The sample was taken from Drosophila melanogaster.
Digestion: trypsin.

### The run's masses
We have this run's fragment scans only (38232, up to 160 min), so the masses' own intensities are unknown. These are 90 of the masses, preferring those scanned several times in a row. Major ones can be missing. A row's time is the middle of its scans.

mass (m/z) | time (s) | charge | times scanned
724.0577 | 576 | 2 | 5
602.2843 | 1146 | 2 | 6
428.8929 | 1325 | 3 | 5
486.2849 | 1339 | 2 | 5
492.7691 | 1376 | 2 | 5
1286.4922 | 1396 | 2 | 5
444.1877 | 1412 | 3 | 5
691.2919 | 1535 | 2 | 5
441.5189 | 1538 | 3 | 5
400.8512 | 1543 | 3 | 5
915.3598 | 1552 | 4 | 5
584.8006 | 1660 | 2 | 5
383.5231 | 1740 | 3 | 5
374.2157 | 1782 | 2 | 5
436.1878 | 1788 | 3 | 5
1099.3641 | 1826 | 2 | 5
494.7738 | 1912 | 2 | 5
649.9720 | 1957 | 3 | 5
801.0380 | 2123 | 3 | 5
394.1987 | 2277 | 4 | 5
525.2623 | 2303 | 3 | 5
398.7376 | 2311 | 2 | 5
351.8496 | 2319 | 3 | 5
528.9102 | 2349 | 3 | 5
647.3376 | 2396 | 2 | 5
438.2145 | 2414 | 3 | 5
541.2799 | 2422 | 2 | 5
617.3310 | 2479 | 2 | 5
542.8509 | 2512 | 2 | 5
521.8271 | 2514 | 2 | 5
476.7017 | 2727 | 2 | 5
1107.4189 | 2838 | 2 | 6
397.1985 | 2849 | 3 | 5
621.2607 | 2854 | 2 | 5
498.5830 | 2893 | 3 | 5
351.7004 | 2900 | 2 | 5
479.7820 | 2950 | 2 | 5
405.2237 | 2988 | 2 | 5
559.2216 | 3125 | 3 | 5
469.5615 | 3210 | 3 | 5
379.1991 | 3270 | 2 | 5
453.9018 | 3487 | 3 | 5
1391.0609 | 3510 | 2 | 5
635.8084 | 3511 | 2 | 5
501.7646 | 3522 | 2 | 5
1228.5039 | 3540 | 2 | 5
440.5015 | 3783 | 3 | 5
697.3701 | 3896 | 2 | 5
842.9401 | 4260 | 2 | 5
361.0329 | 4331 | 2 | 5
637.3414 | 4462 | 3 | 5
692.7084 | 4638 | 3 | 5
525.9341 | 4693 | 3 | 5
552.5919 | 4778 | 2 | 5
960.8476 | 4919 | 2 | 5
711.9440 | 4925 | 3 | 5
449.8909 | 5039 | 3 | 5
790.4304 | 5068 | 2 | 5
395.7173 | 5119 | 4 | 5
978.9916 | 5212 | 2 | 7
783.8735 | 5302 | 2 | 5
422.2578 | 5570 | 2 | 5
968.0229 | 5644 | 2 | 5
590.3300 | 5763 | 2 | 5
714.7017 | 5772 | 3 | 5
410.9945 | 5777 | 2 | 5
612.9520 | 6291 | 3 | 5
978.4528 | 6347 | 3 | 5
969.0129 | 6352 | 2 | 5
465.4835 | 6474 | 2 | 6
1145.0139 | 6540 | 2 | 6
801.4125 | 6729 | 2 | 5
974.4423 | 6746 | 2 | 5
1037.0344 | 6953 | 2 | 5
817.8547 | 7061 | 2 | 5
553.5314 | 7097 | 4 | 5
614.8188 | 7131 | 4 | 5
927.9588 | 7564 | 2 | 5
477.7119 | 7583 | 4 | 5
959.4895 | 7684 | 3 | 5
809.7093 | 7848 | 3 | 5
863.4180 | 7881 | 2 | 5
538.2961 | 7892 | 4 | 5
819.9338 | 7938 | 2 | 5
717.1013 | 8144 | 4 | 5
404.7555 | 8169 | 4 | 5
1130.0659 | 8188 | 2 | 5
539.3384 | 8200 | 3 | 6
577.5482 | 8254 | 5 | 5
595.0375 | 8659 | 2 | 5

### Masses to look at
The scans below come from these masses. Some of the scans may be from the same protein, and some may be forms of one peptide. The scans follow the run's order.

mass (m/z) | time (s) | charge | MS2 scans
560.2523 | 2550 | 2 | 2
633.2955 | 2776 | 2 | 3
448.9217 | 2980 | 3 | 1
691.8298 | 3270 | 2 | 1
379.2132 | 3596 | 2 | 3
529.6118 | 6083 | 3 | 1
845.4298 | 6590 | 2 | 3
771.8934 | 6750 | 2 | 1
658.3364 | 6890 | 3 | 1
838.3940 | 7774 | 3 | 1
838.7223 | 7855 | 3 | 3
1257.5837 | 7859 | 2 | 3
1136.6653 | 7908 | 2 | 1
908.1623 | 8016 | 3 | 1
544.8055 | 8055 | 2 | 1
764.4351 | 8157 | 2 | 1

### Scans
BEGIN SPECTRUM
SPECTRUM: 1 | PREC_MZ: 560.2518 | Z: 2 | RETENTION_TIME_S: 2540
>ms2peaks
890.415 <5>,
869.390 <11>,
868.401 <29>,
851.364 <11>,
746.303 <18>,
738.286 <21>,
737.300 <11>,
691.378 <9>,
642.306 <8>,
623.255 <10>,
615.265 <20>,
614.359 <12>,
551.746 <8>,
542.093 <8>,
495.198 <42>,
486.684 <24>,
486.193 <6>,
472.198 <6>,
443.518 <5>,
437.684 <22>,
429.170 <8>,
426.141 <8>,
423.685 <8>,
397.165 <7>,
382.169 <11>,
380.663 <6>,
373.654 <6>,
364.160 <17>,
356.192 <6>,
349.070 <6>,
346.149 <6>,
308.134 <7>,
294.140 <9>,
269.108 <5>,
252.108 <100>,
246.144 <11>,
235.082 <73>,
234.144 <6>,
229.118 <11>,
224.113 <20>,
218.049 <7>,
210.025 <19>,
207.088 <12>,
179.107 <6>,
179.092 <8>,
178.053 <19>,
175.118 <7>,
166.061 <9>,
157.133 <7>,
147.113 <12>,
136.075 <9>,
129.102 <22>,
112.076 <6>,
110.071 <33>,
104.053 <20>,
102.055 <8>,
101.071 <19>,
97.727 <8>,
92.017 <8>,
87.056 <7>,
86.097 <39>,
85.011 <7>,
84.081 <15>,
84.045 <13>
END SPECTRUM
Proposed sequence: NHPEHMQNL [90%]
Assigned peaks:
| m/z | ion |
|---|---|
| 84.045 | imm E-H2O |
| 86.097 | imm L/I |
| 87.056 | a_1 |
| 101.071 | imm Q |
| 102.055 | imm E |
| 104.053 | imm M |
| 110.071 | imm H |
| 224.113 | a_2 |
| 229.118 | y_2-NH3 |
| 235.082 | b_2-NH3 |
| 246.144 | y_2 |
| 252.108 | b_2 |
| 269.108 | int. HM |
| 308.134 | b_5(2+) |
| 346.149 | int. HPE-H2O |
| 356.192 | y_3-H2O |
| 364.160 | int. HPE |
| 373.654 | b_6(2+) |
| 397.165 | int. HMQ |
| 429.170 | b_7-NH3(2+) |
| 437.684 | b_7(2+) |
| 486.193 | b_8-NH3(2+) |
| 495.198 | int. PEHM |
| 551.746 | parent-NH3(2+) |
| 615.265 | b_5 |
| 623.255 | int. PEHMQ |
| 642.306 | y_5 |
| 737.300 | int. PEHMQN |
| 746.303 | b_6 |
| 851.364 | y_7-NH3 |
| 868.401 | y_7 |

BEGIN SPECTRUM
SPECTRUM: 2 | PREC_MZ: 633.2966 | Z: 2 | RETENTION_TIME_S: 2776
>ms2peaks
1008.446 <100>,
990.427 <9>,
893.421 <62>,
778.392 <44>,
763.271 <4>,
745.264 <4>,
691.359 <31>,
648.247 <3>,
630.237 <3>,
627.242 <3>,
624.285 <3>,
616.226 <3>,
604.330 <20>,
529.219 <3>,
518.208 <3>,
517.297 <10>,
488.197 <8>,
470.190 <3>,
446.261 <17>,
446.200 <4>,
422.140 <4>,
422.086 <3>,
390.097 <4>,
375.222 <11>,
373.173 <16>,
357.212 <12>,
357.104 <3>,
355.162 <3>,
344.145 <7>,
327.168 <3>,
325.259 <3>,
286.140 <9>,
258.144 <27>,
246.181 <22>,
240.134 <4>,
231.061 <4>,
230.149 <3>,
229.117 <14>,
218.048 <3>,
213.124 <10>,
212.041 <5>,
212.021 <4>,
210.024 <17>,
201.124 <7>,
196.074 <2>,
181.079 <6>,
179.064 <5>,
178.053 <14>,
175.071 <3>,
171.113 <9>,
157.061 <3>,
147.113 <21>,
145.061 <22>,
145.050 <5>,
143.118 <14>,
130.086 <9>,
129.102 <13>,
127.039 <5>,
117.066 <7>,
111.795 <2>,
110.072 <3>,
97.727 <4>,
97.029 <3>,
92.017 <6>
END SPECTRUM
Proposed sequence: SGLDDSSSAAEVK [99%]
Assigned peaks:
| m/z | ion |
|---|---|
| 117.066 | a_2 |
| 129.102 | y_1-H2O |
| 130.086 | y_1-NH3 |
| 143.118 | int. GL-CO |
| 145.061 | b_2 |
| 147.113 | y_1 |
| 157.061 | int. SS-H2O |
| 171.113 | int. GL |
| 175.071 | int. SS |
| 201.124 | int. LD-CO |
| 229.117 | int. LD |
| 230.149 | a_3 |
| 231.061 | int. DD |
| 240.134 | b_3-H2O |
| 246.181 | y_2 |
| 258.144 | b_3 |
| 286.140 | int. GLD |
| 344.145 | int. LDD |
| 355.162 | b_4-H2O |
| 357.212 | y_3-H2O |
| 373.173 | b_4 |
| 375.222 | y_3 |
| 446.261 | y_4 |
| 470.190 | b_5-H2O |
| 488.197 | b_5 |
| 517.297 | y_5 |
| 604.330 | y_6 |
| 624.285 | parent-H2O(2+) |
| 691.359 | y_7 |
| 778.392 | y_8 |
| 893.421 | y_9 |
| 990.427 | y_10-H2O |
| 1008.446 | y_10 |

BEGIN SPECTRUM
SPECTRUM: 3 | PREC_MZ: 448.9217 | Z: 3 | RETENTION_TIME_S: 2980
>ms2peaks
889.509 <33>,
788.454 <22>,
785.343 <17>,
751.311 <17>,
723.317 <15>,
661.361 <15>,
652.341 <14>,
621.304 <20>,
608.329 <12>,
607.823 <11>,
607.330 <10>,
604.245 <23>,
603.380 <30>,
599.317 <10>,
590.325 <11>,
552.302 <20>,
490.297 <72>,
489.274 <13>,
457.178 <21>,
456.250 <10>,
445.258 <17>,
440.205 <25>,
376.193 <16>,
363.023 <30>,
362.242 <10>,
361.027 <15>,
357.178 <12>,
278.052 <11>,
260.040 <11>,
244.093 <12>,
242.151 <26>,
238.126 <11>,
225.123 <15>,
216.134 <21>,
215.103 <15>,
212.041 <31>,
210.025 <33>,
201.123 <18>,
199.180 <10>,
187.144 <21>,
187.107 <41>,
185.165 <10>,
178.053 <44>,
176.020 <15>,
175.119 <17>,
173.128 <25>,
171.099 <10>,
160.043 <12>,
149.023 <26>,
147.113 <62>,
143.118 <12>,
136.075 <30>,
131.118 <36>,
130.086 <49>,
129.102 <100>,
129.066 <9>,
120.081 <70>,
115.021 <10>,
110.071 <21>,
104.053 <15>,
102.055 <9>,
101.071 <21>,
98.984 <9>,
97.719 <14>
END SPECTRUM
Proposed sequence: LQDVTGQLGASKK [99%]
Assigned peaks:
| m/z | ion |
|---|---|
| 101.071 | imm Q |
| 129.102 | y_1-H2O |
| 130.086 | y_1-NH3 |
| 147.113 | y_1 |
| 225.123 | b_2-NH3 |
| 242.151 | b_2 |
| 357.178 | b_3 |
| 362.242 | y_3 |
| 445.258 | y_9(2+) |
| 456.250 | b_4 |
| 490.297 | y_5 |
| 552.302 | y_11(2+) |
| 603.380 | y_6 |
| 607.330 | y_12-H2O(2+) |
| 607.823 | y_12-NH3(2+) |
| 608.329 | y_12-NH3(2+) 13C |
| 788.454 | y_8 |
| 889.509 | y_9 |

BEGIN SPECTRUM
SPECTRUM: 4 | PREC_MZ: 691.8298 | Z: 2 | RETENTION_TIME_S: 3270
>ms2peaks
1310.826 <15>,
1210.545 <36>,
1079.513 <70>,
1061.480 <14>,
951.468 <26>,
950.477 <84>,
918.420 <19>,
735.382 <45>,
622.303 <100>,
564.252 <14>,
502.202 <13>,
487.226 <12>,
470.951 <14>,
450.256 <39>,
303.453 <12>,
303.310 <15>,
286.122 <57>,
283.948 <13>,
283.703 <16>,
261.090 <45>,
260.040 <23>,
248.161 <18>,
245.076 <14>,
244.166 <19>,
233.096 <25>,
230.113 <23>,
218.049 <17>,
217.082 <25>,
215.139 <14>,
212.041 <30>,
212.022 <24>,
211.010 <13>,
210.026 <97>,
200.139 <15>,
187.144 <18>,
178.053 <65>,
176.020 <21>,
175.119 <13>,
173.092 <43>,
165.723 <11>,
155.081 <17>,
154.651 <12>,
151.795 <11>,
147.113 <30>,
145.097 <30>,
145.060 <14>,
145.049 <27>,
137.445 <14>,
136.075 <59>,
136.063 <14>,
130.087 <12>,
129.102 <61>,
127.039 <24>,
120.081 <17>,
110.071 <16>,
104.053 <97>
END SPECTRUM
Proposed sequence: ATMESQLGDTTTK [99%]
Assigned peaks:
| m/z | ion |
|---|---|
| 104.053 | imm M |
| 129.102 | y_1-H2O |
| 130.087 | y_1-NH3 |
| 145.097 | a_2 |
| 147.113 | y_1 |
| 155.081 | b_2-H2O |
| 173.092 | b_2 |
| 217.082 | int. ES |
| 233.096 | int. TM |
| 248.161 | y_2 |
| 261.090 | int. ME |
| 286.122 | b_3-H2O |
| 450.256 | y_4 |
| 502.202 | b_5-H2O |
| 622.303 | y_6 |
| 735.382 | y_7 |
| 950.477 | y_9 |
| 1079.513 | y_10 |
| 1210.545 | y_11 |

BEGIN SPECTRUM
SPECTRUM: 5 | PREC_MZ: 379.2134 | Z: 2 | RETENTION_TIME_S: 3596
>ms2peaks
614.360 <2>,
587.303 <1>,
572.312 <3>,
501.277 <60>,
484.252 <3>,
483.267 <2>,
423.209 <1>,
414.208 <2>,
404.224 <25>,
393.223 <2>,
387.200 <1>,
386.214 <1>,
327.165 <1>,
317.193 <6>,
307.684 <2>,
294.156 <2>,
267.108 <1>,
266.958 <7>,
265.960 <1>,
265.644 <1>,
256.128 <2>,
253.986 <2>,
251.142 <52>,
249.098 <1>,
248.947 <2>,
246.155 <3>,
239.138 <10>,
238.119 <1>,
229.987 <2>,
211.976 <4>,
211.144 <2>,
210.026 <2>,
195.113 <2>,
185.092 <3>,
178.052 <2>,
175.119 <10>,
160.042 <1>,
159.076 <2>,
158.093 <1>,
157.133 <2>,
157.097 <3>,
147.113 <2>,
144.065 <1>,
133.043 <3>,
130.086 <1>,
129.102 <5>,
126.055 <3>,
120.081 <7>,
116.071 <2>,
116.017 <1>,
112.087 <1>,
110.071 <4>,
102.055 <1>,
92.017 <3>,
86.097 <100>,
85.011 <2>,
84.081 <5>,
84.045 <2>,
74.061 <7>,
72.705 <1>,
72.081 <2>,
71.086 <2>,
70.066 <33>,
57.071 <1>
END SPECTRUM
Proposed sequence: [Acetyl]-TLPSAAR [99%]
Assigned peaks:
| m/z | ion |
|---|---|
| 70.066 | imm P |
| 74.061 | imm T |
| 86.097 | imm L/I |
| 112.087 | imm R-NH3 |
| 116.071 | a_1 |
| 144.065 | b_1 |
| 157.097 | int. PS-CO |
| 158.093 | y_1-NH3 |
| 159.076 | int. SA |
| 175.119 | y_1 |
| 185.092 | int. PS |
| 211.144 | int. LP |
| 238.119 | int. PSA-H2O |
| 239.138 | b_2-H2O |
| 246.155 | y_2 |
| 251.142 | y_5(2+) |
| 256.128 | int. PSA |
| 307.684 | y_6(2+) |
| 317.193 | y_3 |
| 327.165 | int. PSAA |
| 386.214 | y_4-H2O |
| 387.200 | y_4-NH3 |
| 404.224 | y_4 |
| 483.267 | y_5-H2O |
| 484.252 | y_5-NH3 |
| 501.277 | y_5 |
| 614.360 | y_6 |

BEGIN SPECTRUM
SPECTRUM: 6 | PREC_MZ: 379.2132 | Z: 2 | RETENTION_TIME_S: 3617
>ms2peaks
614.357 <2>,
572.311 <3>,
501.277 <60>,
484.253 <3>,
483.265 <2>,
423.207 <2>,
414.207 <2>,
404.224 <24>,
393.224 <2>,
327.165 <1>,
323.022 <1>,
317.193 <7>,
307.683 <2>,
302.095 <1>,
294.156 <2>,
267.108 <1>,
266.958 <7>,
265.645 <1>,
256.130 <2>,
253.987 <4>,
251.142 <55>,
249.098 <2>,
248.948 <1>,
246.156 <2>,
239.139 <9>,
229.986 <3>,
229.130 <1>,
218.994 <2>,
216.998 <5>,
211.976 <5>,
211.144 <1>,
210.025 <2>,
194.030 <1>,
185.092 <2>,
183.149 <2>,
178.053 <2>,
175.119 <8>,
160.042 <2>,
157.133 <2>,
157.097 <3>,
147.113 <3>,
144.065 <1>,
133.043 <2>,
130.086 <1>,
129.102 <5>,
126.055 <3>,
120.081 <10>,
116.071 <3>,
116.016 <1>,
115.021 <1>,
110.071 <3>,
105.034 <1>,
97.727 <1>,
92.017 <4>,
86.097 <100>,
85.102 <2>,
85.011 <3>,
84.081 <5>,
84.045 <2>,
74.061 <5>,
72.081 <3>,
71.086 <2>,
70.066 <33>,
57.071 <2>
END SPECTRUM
The same precursor as scan 5 and at about the same time. The peaks in common include that scan's y_1, y_2, y_3, y_4, y_5, y_5(2+), y_6 and y_6(2+).
Proposed sequence: [Acetyl]-TLPSAAR [99%]
Assigned peaks:
| m/z | ion |
|---|---|
| 70.066 | imm P |
| 74.061 | imm T |
| 86.097 | imm L/I |
| 116.071 | a_1 |
| 144.065 | b_1 |
| 157.097 | int. PS-CO |
| 175.119 | y_1 |
| 183.149 | int. LP-CO |
| 185.092 | int. PS |
| 211.144 | int. LP |
| 229.130 | y_2-NH3 |
| 239.139 | b_2-H2O |
| 246.156 | y_2 |
| 251.142 | y_5(2+) |
| 256.130 | int. PSA |
| 307.683 | y_6(2+) |
| 317.193 | y_3 |
| 327.165 | int. PSAA |
| 404.224 | y_4 |
| 483.265 | y_5-H2O |
| 484.253 | y_5-NH3 |
| 501.277 | y_5 |
| 614.357 | y_6 |

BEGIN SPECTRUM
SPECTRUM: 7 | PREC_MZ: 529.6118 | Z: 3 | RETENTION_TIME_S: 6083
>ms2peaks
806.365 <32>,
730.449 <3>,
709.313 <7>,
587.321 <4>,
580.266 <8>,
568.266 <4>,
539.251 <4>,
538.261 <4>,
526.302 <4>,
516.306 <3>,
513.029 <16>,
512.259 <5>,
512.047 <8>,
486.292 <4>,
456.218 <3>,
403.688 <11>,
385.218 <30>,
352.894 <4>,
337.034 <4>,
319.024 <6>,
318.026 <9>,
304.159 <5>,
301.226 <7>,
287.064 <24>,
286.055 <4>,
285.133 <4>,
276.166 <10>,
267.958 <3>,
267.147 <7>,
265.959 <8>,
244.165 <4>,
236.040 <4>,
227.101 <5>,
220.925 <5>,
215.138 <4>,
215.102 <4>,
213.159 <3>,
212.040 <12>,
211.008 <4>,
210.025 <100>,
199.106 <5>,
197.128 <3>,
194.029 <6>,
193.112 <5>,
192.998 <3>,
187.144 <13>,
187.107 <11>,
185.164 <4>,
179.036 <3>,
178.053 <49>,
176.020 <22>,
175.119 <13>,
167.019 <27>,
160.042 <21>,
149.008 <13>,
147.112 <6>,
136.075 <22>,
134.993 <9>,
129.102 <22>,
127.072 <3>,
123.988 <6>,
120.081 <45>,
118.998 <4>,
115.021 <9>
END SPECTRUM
Proposed sequence: IVGANAAALPEFEER [99%]
Assigned peaks:
| m/z | ion |
|---|---|
| 120.081 | imm F |
| 175.119 | y_1 |
| 185.164 | a_2 |
| 213.159 | b_2 |
| 304.159 | y_2 |
| 403.688 | y_6(2+) |
| 526.302 | b_6 |
| 580.266 | y_4 |
| 709.313 | y_5 |
| 806.365 | y_6 |

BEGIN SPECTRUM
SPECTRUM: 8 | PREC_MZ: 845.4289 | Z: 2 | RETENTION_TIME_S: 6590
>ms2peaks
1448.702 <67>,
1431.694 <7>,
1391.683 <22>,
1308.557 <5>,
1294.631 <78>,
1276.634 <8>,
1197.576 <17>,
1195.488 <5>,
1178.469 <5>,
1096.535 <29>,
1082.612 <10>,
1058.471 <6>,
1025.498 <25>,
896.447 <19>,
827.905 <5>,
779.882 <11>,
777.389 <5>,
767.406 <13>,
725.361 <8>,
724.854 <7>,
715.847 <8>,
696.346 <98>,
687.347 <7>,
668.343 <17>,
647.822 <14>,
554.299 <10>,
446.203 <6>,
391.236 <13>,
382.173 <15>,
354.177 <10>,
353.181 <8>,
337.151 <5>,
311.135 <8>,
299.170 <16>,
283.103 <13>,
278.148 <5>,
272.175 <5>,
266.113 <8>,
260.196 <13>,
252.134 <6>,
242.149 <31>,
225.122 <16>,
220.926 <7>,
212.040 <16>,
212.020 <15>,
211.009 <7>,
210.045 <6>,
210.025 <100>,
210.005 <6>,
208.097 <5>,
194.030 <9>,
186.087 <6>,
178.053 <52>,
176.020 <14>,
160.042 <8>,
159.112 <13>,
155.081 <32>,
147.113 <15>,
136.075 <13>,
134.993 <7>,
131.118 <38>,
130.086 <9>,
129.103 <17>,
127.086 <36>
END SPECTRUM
Proposed sequence: LQGPPTAEEVNYMLK [99%]
Assigned peaks:
| m/z | ion |
|---|---|
| 127.086 | int. GP-CO |
| 129.103 | y_1-H2O |
| 130.086 | y_1-NH3 |
| 136.075 | imm Y |
| 147.113 | y_1 |
| 155.081 | int. GP |
| 186.087 | int. QG |
| 225.122 | b_2-NH3 |
| 242.149 | b_2 |
| 252.134 | int. GPP |
| 260.196 | y_2 |
| 299.170 | b_3 |
| 353.181 | int. GPPT |
| 391.236 | y_3 |
| 554.299 | y_4 |
| 647.822 | y_11(2+) |
| 668.343 | y_5 |
| 687.347 | y_12-H2O(2+) |
| 696.346 | y_12(2+) |
| 715.847 | y_13-H2O(2+) |
| 724.854 | y_13(2+) |
| 725.361 | y_13(2+) 13C |
| 767.406 | y_6 |
| 779.882 | y_14-H2O(2+) |
| 896.447 | y_7 |
| 1025.498 | y_8 |
| 1096.535 | y_9 |
| 1197.576 | y_10 |
| 1276.634 | y_11-H2O |
| 1294.631 | y_11 |
| 1391.683 | y_12 |
| 1431.694 | y_13-NH3 |
| 1448.702 | y_13 |

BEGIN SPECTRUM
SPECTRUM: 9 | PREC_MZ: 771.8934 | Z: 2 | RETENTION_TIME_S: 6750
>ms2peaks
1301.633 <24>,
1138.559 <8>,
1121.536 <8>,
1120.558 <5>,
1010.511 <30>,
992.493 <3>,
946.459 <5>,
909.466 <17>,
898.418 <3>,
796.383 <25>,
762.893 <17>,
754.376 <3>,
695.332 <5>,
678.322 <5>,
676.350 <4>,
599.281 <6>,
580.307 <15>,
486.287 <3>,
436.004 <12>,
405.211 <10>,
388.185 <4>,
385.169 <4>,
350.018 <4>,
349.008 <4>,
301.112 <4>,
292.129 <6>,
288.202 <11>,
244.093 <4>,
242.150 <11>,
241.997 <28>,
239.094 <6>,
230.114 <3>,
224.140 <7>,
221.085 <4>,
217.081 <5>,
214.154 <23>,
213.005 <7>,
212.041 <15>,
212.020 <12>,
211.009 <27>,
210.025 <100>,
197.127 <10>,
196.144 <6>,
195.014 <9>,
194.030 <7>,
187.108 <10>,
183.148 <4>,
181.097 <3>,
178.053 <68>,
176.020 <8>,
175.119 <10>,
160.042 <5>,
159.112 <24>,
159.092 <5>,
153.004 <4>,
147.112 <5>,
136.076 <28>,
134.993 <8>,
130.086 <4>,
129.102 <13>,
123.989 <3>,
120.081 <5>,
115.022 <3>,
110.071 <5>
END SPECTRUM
Proposed sequence: QLYQTLTDYEIR [99%]
Assigned peaks:
| m/z | ion |
|---|---|
| 136.076 | imm Y |
| 175.119 | y_1 |
| 214.154 | a_2 |
| 224.140 | b_2-H2O |
| 242.150 | b_2 |
| 288.202 | y_2 |
| 388.185 | b_3-NH3 |
| 405.211 | b_3 |
| 580.307 | y_4 |
| 695.332 | y_5 |
| 762.893 | parent-H2O(2+) |
| 796.383 | y_6 |
| 909.466 | y_7 |
| 992.493 | y_8-H2O |
| 1010.511 | y_8 |
| 1120.558 | y_9-H2O |
| 1121.536 | y_9-NH3 |
| 1138.559 | y_9 |
| 1301.633 | y_10 |

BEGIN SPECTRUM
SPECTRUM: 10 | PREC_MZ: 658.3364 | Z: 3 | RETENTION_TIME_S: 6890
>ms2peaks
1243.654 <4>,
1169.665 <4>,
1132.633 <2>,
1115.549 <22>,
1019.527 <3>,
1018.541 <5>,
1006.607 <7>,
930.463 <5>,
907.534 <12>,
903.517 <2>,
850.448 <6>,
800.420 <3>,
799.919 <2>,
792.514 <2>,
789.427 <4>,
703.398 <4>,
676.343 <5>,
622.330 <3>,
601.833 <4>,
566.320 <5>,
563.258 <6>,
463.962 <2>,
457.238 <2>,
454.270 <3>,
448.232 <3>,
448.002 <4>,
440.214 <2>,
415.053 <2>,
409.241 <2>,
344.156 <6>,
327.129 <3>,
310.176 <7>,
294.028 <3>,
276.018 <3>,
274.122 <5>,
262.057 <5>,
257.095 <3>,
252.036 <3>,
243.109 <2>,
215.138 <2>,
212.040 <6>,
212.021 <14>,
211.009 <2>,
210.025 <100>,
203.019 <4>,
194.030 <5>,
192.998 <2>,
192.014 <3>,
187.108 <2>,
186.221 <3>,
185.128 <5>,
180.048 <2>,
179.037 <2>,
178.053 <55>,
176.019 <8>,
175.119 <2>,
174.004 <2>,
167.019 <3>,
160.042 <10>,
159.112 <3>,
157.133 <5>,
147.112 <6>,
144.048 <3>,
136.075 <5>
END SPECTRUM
Proposed sequence: IC[Carbamidomethyl]TNQLKPNDLIDC[Carbamidomethyl]IR [99%]
Assigned peaks:
| m/z | ion |
|---|---|
| 175.119 | y_1 |
| 274.122 | b_2 |
| 448.232 | y_3 |
| 563.258 | y_4 |
| 622.330 | y_10(2+) |
| 676.343 | y_5 |
| 789.427 | y_6 |
| 799.919 | y_13(2+) |
| 800.420 | y_13(2+) 13C |
| 850.448 | y_14(2+) |
| 930.463 | y_15(2+) |
| 1115.549 | y_9 |
| 1243.654 | y_10 |

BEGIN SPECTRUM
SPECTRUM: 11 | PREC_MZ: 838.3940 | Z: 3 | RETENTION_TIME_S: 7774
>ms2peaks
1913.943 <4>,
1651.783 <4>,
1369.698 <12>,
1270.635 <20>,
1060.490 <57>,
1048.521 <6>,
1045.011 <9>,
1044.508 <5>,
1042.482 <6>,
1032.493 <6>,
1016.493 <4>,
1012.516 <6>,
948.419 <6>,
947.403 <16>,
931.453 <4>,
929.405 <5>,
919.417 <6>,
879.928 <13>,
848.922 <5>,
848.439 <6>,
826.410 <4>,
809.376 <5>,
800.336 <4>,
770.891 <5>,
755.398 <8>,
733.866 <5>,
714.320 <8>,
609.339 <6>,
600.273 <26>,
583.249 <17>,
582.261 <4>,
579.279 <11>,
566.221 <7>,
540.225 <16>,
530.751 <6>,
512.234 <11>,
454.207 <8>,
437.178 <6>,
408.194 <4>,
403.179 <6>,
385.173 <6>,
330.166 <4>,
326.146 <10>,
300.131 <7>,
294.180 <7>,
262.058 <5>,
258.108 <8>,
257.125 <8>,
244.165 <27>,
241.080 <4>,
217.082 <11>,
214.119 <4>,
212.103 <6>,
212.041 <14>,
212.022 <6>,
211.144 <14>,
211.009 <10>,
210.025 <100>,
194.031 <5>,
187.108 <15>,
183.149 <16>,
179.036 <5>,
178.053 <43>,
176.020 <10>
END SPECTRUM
Proposed sequence: EAMAHPYFLPIVNGQMNPNNQQ [90%]
Assigned peaks:
| m/z | ion |
|---|---|
| 257.125 | y_2-H2O |
| 258.108 | y_2-NH3 |
| 300.131 | int. NGQ |
| 326.146 | int. NPN |
| 408.194 | int. PYF |
| 454.207 | int. PNNQ |
| 530.751 | b_9(2+) |
| 540.225 | b_5 |
| 579.279 | b_10(2+) |
| 583.249 | y_5-NH3 |
| 600.273 | y_5 |
| 609.339 | int. PIVNGQ |
| 714.320 | y_6 |
| 733.866 | b_13-NH3(2+) |
| 770.891 | b_14(2+) |
| 800.336 | b_7 |
| 826.410 | b_15-NH3(2+) |
| 919.417 | a_8 |
| 929.405 | b_8-H2O |
| 947.403 | b_8 |
| 1032.493 | a_9 |
| 1042.482 | b_9-H2O |
| 1060.490 | b_9 |
| 1270.635 | b_11 |
| 1369.698 | b_12 |
| 1651.783 | b_15-NH3 |

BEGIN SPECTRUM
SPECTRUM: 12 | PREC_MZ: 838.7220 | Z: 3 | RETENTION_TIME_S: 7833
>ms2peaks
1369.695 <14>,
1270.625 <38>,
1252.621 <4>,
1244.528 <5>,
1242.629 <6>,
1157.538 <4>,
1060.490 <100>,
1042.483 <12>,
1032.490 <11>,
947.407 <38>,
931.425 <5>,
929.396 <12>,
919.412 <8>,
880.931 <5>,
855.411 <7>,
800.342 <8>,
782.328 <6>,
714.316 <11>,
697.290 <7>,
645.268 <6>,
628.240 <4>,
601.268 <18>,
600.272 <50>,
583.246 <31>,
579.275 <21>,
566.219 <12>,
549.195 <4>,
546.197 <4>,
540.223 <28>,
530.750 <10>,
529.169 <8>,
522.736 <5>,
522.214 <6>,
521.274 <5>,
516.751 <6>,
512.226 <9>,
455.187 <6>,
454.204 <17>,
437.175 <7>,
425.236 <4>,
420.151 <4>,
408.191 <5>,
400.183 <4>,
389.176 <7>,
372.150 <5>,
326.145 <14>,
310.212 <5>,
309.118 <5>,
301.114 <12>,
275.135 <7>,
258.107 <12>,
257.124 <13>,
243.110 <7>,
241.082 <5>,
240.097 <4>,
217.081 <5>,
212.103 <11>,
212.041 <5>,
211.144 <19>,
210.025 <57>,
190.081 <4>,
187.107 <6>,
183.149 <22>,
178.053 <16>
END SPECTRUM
Against scan 11, this peptide measures about 0.98 Da heavier. Shared peaks include scan 11's b_8, b_9, b_9(2+), b_10(2+), b_11, b_12, y_5 and y_6.
Proposed sequence: EAMAHPYFLPIVN[Deamidated]GQMNPNNQQ [85%]; else EAMAHPYFLPIVNGQ[Deamidated]MNPNNQQ [5%]
These differ only in where the modification sits.
Assigned peaks (best match):
| m/z | ion |
|---|---|
| 183.149 | int. LP-CO |
| 211.144 | int. LP |
| 212.103 | int. NP |
| 243.110 | int. NQ |
| 257.124 | y_2-H2O |
| 258.107 | y_2-NH3 |
| 275.135 | y_2 |
| 301.114 | int. N[Deamidated]GQ |
| 310.212 | int. PIV |
| 326.145 | int. NPN |
| 372.150 | y_3-NH3 |
| 389.176 | y_3 |
| 400.183 | int. VN[Deamidated]GQ |
| 408.191 | int. PYF |
| 425.236 | int. PIVN[Deamidated] |
| 454.204 | int. PNNQ |
| 512.226 | a_5 |
| 521.274 | int. PYFL |
| 522.214 | b_5-H2O |
| 530.750 | b_9(2+) |
| 540.223 | b_5 |
| 579.275 | b_10(2+) |
| 583.246 | y_5-NH3 |
| 600.272 | y_5 |
| 697.290 | y_6-NH3 |
| 714.316 | y_6 |
| 782.328 | b_7-H2O |
| 800.342 | b_7 |
| 919.412 | a_8 |
| 929.396 | b_8-H2O |
| 947.407 | b_8 |
| 1032.490 | a_9 |
| 1042.483 | b_9-H2O |
| 1060.490 | b_9 |
| 1157.538 | b_10 |
| 1242.629 | a_11 |
| 1244.528 | y_11 |
| 1252.621 | b_11-H2O |
| 1270.625 | b_11 |
| 1369.695 | b_12 |

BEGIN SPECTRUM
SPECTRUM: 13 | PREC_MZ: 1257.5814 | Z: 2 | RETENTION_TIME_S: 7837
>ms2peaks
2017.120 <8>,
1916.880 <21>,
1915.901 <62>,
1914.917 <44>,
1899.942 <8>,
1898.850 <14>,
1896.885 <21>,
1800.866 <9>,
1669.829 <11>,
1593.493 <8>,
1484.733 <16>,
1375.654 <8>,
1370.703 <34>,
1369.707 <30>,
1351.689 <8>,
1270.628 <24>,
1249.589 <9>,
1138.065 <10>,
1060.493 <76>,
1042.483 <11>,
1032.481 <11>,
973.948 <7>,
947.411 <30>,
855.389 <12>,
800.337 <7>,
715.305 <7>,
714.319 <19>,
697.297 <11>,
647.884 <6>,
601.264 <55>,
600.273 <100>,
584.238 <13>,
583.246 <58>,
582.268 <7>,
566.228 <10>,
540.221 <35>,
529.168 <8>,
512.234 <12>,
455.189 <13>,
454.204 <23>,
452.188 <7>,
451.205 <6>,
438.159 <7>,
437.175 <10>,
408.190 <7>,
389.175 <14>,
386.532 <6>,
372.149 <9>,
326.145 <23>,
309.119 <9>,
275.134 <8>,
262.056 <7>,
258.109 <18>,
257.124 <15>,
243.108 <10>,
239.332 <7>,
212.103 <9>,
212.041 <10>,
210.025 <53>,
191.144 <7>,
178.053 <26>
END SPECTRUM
Same neutral mass as scan 12, in a different charge state and at about the same time. The peaks in common include scan 12's b_8, b_9, b_11, b_12, y_2, y_3, y_5 and y_6.
Proposed sequence: EAMAHPYFLPIVN[Deamidated]GQMNPNNQQ [98%]
Assigned peaks:
| m/z | ion |
|---|---|
| 212.103 | int. NP |
| 243.108 | int. NQ |
| 257.124 | y_2-H2O |
| 258.109 | y_2-NH3 |
| 275.134 | y_2 |
| 326.145 | int. NPN |
| 372.149 | y_3-NH3 |
| 389.175 | y_3 |
| 408.190 | int. PYF |
| 454.204 | int. PNNQ |
| 540.221 | b_5 |
| 583.246 | y_5-NH3 |
| 600.273 | y_5 |
| 697.297 | y_6-NH3 |
| 714.319 | y_6 |
| 800.337 | b_7 |
| 947.411 | b_8 |
| 1042.483 | b_9-H2O |
| 1060.493 | b_9 |
| 1270.628 | b_11 |
| 1351.689 | b_12-H2O |
| 1369.707 | b_12 |
| 1370.703 | b_12 13C |
| 1484.733 | b_13 |
| 1669.829 | b_15 |
| 1800.866 | b_16 |
| 1896.885 | b_17-H2O |
| 1914.917 | b_17 |

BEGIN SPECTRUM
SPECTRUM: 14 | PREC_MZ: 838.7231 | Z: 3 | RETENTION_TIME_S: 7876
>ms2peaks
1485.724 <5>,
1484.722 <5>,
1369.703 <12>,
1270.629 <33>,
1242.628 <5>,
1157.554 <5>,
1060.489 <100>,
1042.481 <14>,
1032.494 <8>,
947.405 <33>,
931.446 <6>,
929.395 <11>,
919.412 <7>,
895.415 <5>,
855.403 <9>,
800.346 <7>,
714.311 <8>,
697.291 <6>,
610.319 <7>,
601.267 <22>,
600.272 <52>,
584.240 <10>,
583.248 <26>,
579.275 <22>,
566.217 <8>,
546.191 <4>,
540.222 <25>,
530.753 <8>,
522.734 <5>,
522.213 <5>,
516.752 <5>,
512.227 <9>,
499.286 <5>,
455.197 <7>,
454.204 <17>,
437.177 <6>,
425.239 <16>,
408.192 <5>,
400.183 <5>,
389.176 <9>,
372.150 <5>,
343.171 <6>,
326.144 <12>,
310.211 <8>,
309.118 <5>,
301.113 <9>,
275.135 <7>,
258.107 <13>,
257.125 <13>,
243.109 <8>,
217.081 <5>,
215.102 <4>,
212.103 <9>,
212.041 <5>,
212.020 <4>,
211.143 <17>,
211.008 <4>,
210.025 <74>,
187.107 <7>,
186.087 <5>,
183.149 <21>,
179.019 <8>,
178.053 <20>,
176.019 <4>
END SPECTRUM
The same neutral mass as scan 13, in a different charge state. Shared peaks include that scan's b_9, b_11, b_12, b_13, y_2, y_3, y_5 and y_6.
Proposed sequence: EAMAHPYFLPIVN[Deamidated]GQMNPNNQQ [98%]
Assigned peaks:
| m/z | ion |
|---|---|
| 183.149 | int. LP-CO |
| 186.087 | int. GQ |
| 187.107 | int. VN[Deamidated]-CO |
| 211.143 | int. LP |
| 212.103 | int. NP |
| 215.102 | int. VN[Deamidated] |
| 243.109 | int. NQ |
| 257.125 | y_2-H2O |
| 258.107 | y_2-NH3 |
| 275.135 | y_2 |
| 301.113 | int. N[Deamidated]GQ |
| 310.211 | int. PIV |
| 326.144 | int. NPN |
| 372.150 | y_3-NH3 |
| 389.176 | y_3 |
| 400.183 | int. VN[Deamidated]GQ |
| 408.192 | int. PYF |
| 425.239 | int. PIVN[Deamidated] |
| 454.204 | int. PNNQ |
| 512.227 | a_5 |
| 522.213 | b_5-H2O |
| 530.753 | b_9(2+) |
| 540.222 | b_5 |
| 579.275 | b_10(2+) |
| 583.248 | y_5-NH3 |
| 600.272 | y_5 |
| 610.319 | int. PIVN[Deamidated]GQ |
| 697.291 | y_6-NH3 |
| 714.311 | y_6 |
| 800.346 | b_7 |
| 919.412 | a_8 |
| 929.395 | b_8-H2O |
| 947.405 | b_8 |
| 1032.494 | a_9 |
| 1042.481 | b_9-H2O |
| 1060.489 | b_9 |
| 1157.554 | b_10 |
| 1242.628 | a_11 |
| 1270.629 | b_11 |
| 1369.703 | b_12 |
| 1484.722 | b_13 |
| 1485.724 | b_13 13C |

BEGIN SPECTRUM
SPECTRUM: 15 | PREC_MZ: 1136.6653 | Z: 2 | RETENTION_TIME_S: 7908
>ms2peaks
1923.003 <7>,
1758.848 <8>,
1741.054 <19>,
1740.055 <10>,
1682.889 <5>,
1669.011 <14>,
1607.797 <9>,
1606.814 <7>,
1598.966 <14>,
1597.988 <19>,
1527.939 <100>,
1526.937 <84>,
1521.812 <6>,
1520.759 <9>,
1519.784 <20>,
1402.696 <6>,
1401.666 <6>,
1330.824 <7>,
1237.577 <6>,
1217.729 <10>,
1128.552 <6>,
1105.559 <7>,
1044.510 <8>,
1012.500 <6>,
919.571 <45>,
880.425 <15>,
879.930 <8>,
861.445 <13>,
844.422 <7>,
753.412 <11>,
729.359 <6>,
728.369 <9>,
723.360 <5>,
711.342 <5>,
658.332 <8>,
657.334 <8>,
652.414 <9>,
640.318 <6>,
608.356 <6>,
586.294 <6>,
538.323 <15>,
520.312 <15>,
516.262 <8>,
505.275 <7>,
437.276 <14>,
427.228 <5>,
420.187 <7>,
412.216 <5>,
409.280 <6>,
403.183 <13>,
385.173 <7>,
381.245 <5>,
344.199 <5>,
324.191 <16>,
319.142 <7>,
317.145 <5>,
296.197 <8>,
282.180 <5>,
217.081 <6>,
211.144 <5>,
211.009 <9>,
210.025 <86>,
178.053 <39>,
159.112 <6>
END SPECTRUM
Proposed sequence: TFNGIAAAPVIAQVPVAPAPVLR [90%]
Assigned peaks:
| m/z | ion |
|---|---|
| 296.197 | int. VPV |
| 319.142 | int. FNG |
| 420.187 | b_4 |
| 586.294 | b_6-H2O |
| 652.414 | y_6 |
| 657.334 | b_7-H2O |
| 728.369 | b_8-H2O |
| 729.359 | b_8-NH3 |
| 919.571 | y_9 |
| 1217.729 | y_12 |
| 1330.824 | y_13 |
| 1526.937 | y_15 |
| 1527.939 | y_15 13C |
| 1597.988 | y_16 |
| 1669.011 | y_17 |
| 1740.055 | y_18 |
| 1741.054 | y_18 13C |

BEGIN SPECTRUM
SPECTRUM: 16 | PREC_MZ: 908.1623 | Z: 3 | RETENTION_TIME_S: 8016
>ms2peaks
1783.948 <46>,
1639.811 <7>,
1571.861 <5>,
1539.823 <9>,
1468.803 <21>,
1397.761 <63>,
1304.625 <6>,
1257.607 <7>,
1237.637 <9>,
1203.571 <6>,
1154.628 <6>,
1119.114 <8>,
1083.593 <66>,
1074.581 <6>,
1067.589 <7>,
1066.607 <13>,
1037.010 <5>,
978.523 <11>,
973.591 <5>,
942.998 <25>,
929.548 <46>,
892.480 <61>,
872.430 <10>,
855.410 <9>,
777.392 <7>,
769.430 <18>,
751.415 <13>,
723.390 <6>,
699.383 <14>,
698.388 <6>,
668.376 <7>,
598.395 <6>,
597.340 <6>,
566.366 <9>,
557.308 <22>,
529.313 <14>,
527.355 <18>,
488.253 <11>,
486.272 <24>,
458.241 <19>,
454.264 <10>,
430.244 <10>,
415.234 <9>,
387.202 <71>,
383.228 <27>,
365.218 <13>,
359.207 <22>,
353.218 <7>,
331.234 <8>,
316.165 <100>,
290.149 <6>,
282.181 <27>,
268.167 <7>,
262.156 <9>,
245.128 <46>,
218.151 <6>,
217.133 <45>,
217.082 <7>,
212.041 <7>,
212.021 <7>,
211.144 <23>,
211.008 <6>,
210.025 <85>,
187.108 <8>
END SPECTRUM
Proposed sequence: VAPFAAPIATPFAAPYAHPYAAPVLAK [99%]
Assigned peaks:
| m/z | ion |
|---|---|
| 211.144 | int. PI |
| 217.133 | int. PF-CO |
| 218.151 | y_2 |
| 245.128 | int. PF |
| 268.167 | b_3 |
| 282.181 | int. API |
| 290.149 | int. FAA |
| 316.165 | int. APF |
| 331.234 | y_3 |
| 353.218 | int. AAPI |
| 383.228 | int. PIAT |
| 387.202 | int. APFA |
| 415.234 | b_4 |
| 486.272 | b_5 |
| 527.355 | y_5 |
| 529.313 | a_6 |
| 557.308 | b_6 |
| 597.340 | int. PFAAPI |
| 598.395 | y_6 |
| 699.383 | y_13(2+) |
| 892.480 | y_17(2+) |
| 929.548 | y_9 |
| 942.998 | y_18(2+) |
| 978.523 | y_19(2+) |
| 1066.607 | y_10 |
| 1074.581 | y_21-H2O(2+) |
| 1083.593 | y_21(2+) |
| 1119.114 | y_22(2+) |
| 1154.628 | y_23(2+) |
| 1397.761 | y_13 |
| 1468.803 | y_14 |
| 1539.823 | y_15 |
| 1783.948 | y_17 |

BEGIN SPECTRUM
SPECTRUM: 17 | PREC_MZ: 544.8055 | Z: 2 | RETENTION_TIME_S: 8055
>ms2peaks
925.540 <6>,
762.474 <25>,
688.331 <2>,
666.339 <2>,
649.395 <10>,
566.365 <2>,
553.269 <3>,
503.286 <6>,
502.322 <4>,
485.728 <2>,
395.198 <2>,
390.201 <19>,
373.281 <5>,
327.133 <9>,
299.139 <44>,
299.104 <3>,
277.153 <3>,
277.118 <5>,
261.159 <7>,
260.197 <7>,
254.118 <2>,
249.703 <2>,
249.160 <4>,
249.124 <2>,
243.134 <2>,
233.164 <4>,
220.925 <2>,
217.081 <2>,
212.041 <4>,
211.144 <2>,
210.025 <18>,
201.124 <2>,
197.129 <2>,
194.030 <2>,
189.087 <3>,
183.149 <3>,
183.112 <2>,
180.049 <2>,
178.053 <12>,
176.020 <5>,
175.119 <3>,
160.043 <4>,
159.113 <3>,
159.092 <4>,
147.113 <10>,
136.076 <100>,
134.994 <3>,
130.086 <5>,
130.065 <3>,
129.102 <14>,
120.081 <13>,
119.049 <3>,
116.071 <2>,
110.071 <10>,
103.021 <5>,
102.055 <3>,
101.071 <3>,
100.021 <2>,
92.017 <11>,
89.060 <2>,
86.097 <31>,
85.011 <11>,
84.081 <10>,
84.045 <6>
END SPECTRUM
Proposed sequence: YYLFELLK [99%]
Assigned peaks:
| m/z | ion |
|---|---|
| 84.045 | imm E-H2O |
| 84.081 | imm K-NH3 |
| 86.097 | imm L/I |
| 102.055 | imm E |
| 120.081 | imm F |
| 129.102 | y_1-H2O |
| 130.086 | y_1-NH3 |
| 136.076 | imm Y |
| 147.113 | y_1 |
| 233.164 | int. LF-CO |
| 243.134 | int. EL |
| 249.124 | int. FE-CO |
| 249.160 | int. YL-CO |
| 260.197 | y_2 |
| 261.159 | int. LF |
| 277.118 | int. FE |
| 277.153 | int. YL |
| 299.139 | a_2 |
| 327.133 | b_2 |
| 373.281 | y_3 |
| 390.201 | int. LFE |
| 502.322 | y_4 |
| 503.286 | int. LFEL |
| 553.269 | int. YLFE |
| 649.395 | y_5 |
| 762.474 | y_6 |
| 925.540 | y_7 |

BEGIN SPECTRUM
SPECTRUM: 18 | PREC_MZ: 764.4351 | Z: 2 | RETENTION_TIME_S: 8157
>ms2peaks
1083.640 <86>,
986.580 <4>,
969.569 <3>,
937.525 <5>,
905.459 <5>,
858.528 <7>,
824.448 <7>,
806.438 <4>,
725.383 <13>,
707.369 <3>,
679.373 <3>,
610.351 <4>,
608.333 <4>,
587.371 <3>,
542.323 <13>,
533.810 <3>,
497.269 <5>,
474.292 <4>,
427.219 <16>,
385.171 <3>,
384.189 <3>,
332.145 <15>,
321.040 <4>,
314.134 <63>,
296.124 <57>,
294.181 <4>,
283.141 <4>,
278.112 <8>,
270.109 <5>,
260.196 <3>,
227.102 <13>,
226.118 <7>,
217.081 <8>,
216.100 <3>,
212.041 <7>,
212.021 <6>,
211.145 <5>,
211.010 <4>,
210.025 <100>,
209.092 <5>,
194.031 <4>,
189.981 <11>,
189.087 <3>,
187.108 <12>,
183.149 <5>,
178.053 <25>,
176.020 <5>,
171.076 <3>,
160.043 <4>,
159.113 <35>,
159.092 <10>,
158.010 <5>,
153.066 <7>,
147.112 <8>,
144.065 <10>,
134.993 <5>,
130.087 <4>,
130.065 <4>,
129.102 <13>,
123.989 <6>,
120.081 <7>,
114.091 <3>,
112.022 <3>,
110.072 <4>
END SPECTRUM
Proposed sequence: [Acetyl]-TTSIPQGTLLDVLK [99%]
Assigned peaks:
| m/z | ion |
|---|---|
| 129.102 | y_1-H2O |
| 130.087 | y_1-NH3 |
| 144.065 | b_1 |
| 147.112 | y_1 |
| 227.102 | b_2-H2O |
| 260.196 | y_2 |
| 283.141 | int. PQG |
| 314.134 | b_3-H2O |
| 332.145 | b_3 |
| 384.189 | int. PQGT |
| 427.219 | b_4-H2O |
| 474.292 | y_4 |
| 497.269 | int. PQGTL |
| 533.810 | y_10-NH3(2+) |
| 542.323 | y_10(2+) |
| 587.371 | y_5 |
| 610.351 | int. PQGTLL |
| 858.528 | y_8 |
| 969.569 | y_9-NH3 |
| 986.580 | y_9 |
| 1083.640 | y_10 |

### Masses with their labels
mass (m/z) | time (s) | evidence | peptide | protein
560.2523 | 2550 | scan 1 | NHPEHMQNL | a variant or close relative of Gpdh1
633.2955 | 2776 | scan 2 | SGLDDSSSAAEVK | PNUTS
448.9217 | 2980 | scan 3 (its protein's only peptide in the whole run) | LQDVTGQLGASKK | fs(1)h (rests on one peptide)
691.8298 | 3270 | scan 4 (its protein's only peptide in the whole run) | ATMESQLGDTTTK | prom (rests on one peptide)
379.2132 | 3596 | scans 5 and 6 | [Acetyl]-TLPSAAR | CkIIalpha
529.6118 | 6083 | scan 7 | IVGANAAALPEFEER | Gpdh1
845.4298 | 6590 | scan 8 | LQGPPTAEEVNYMLK | Gpdh1
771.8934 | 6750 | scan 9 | QLYQTLTDYEIR | CkIIalpha
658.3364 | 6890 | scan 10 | IC[Carbamidomethyl]TNQLKPNDLIDC[Carbamidomethyl]IR | Gpdh1
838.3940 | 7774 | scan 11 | EAMAHPYFLPIVNGQMNPNNQQ | CkIIalpha
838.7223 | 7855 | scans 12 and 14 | EAMAHPYFLPIVN[Deamidated]GQMNPNNQQ | CkIIalpha
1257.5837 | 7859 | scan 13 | EAMAHPYFLPIVN[Deamidated]GQMNPNNQQ | CkIIalpha
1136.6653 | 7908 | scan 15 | TFNGIAAAPVIAQVPVAPAPVLR | Uncharacterized protein (Q9VVZ4)
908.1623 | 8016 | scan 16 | VAPFAAPIATPFAAPYAHPYAAPVLAK | Uncharacterized protein (Q9VVZ4)
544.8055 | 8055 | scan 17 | YYLFELLK | CkIIalpha
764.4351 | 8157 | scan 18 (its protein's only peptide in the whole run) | [Acetyl]-TTSIPQGTLLDVLK | Tm1 (rests on one peptide)

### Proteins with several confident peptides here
- Scans 1, 7, 8 and 10: 4 peptides of Glycerol-3-phosphate dehydrogenase [NAD(+)], cytoplasmic (Gpdh1, P13706) or of its close relatives.
- Scans 5, 6, 9, 11, 12, 13, 14 and 17: 4 peptides of Casein kinase II subunit alpha (CkIIalpha, P08181). These scans cover residues 2-8, 121-140 and 315-336 of its 336 residues.
- Scans 15 and 16: 2 peptides of Uncharacterized protein (Dmel\CG14095, Q9VVZ4). These scans cover residues 52-74 and 116-142 of its 162 residues.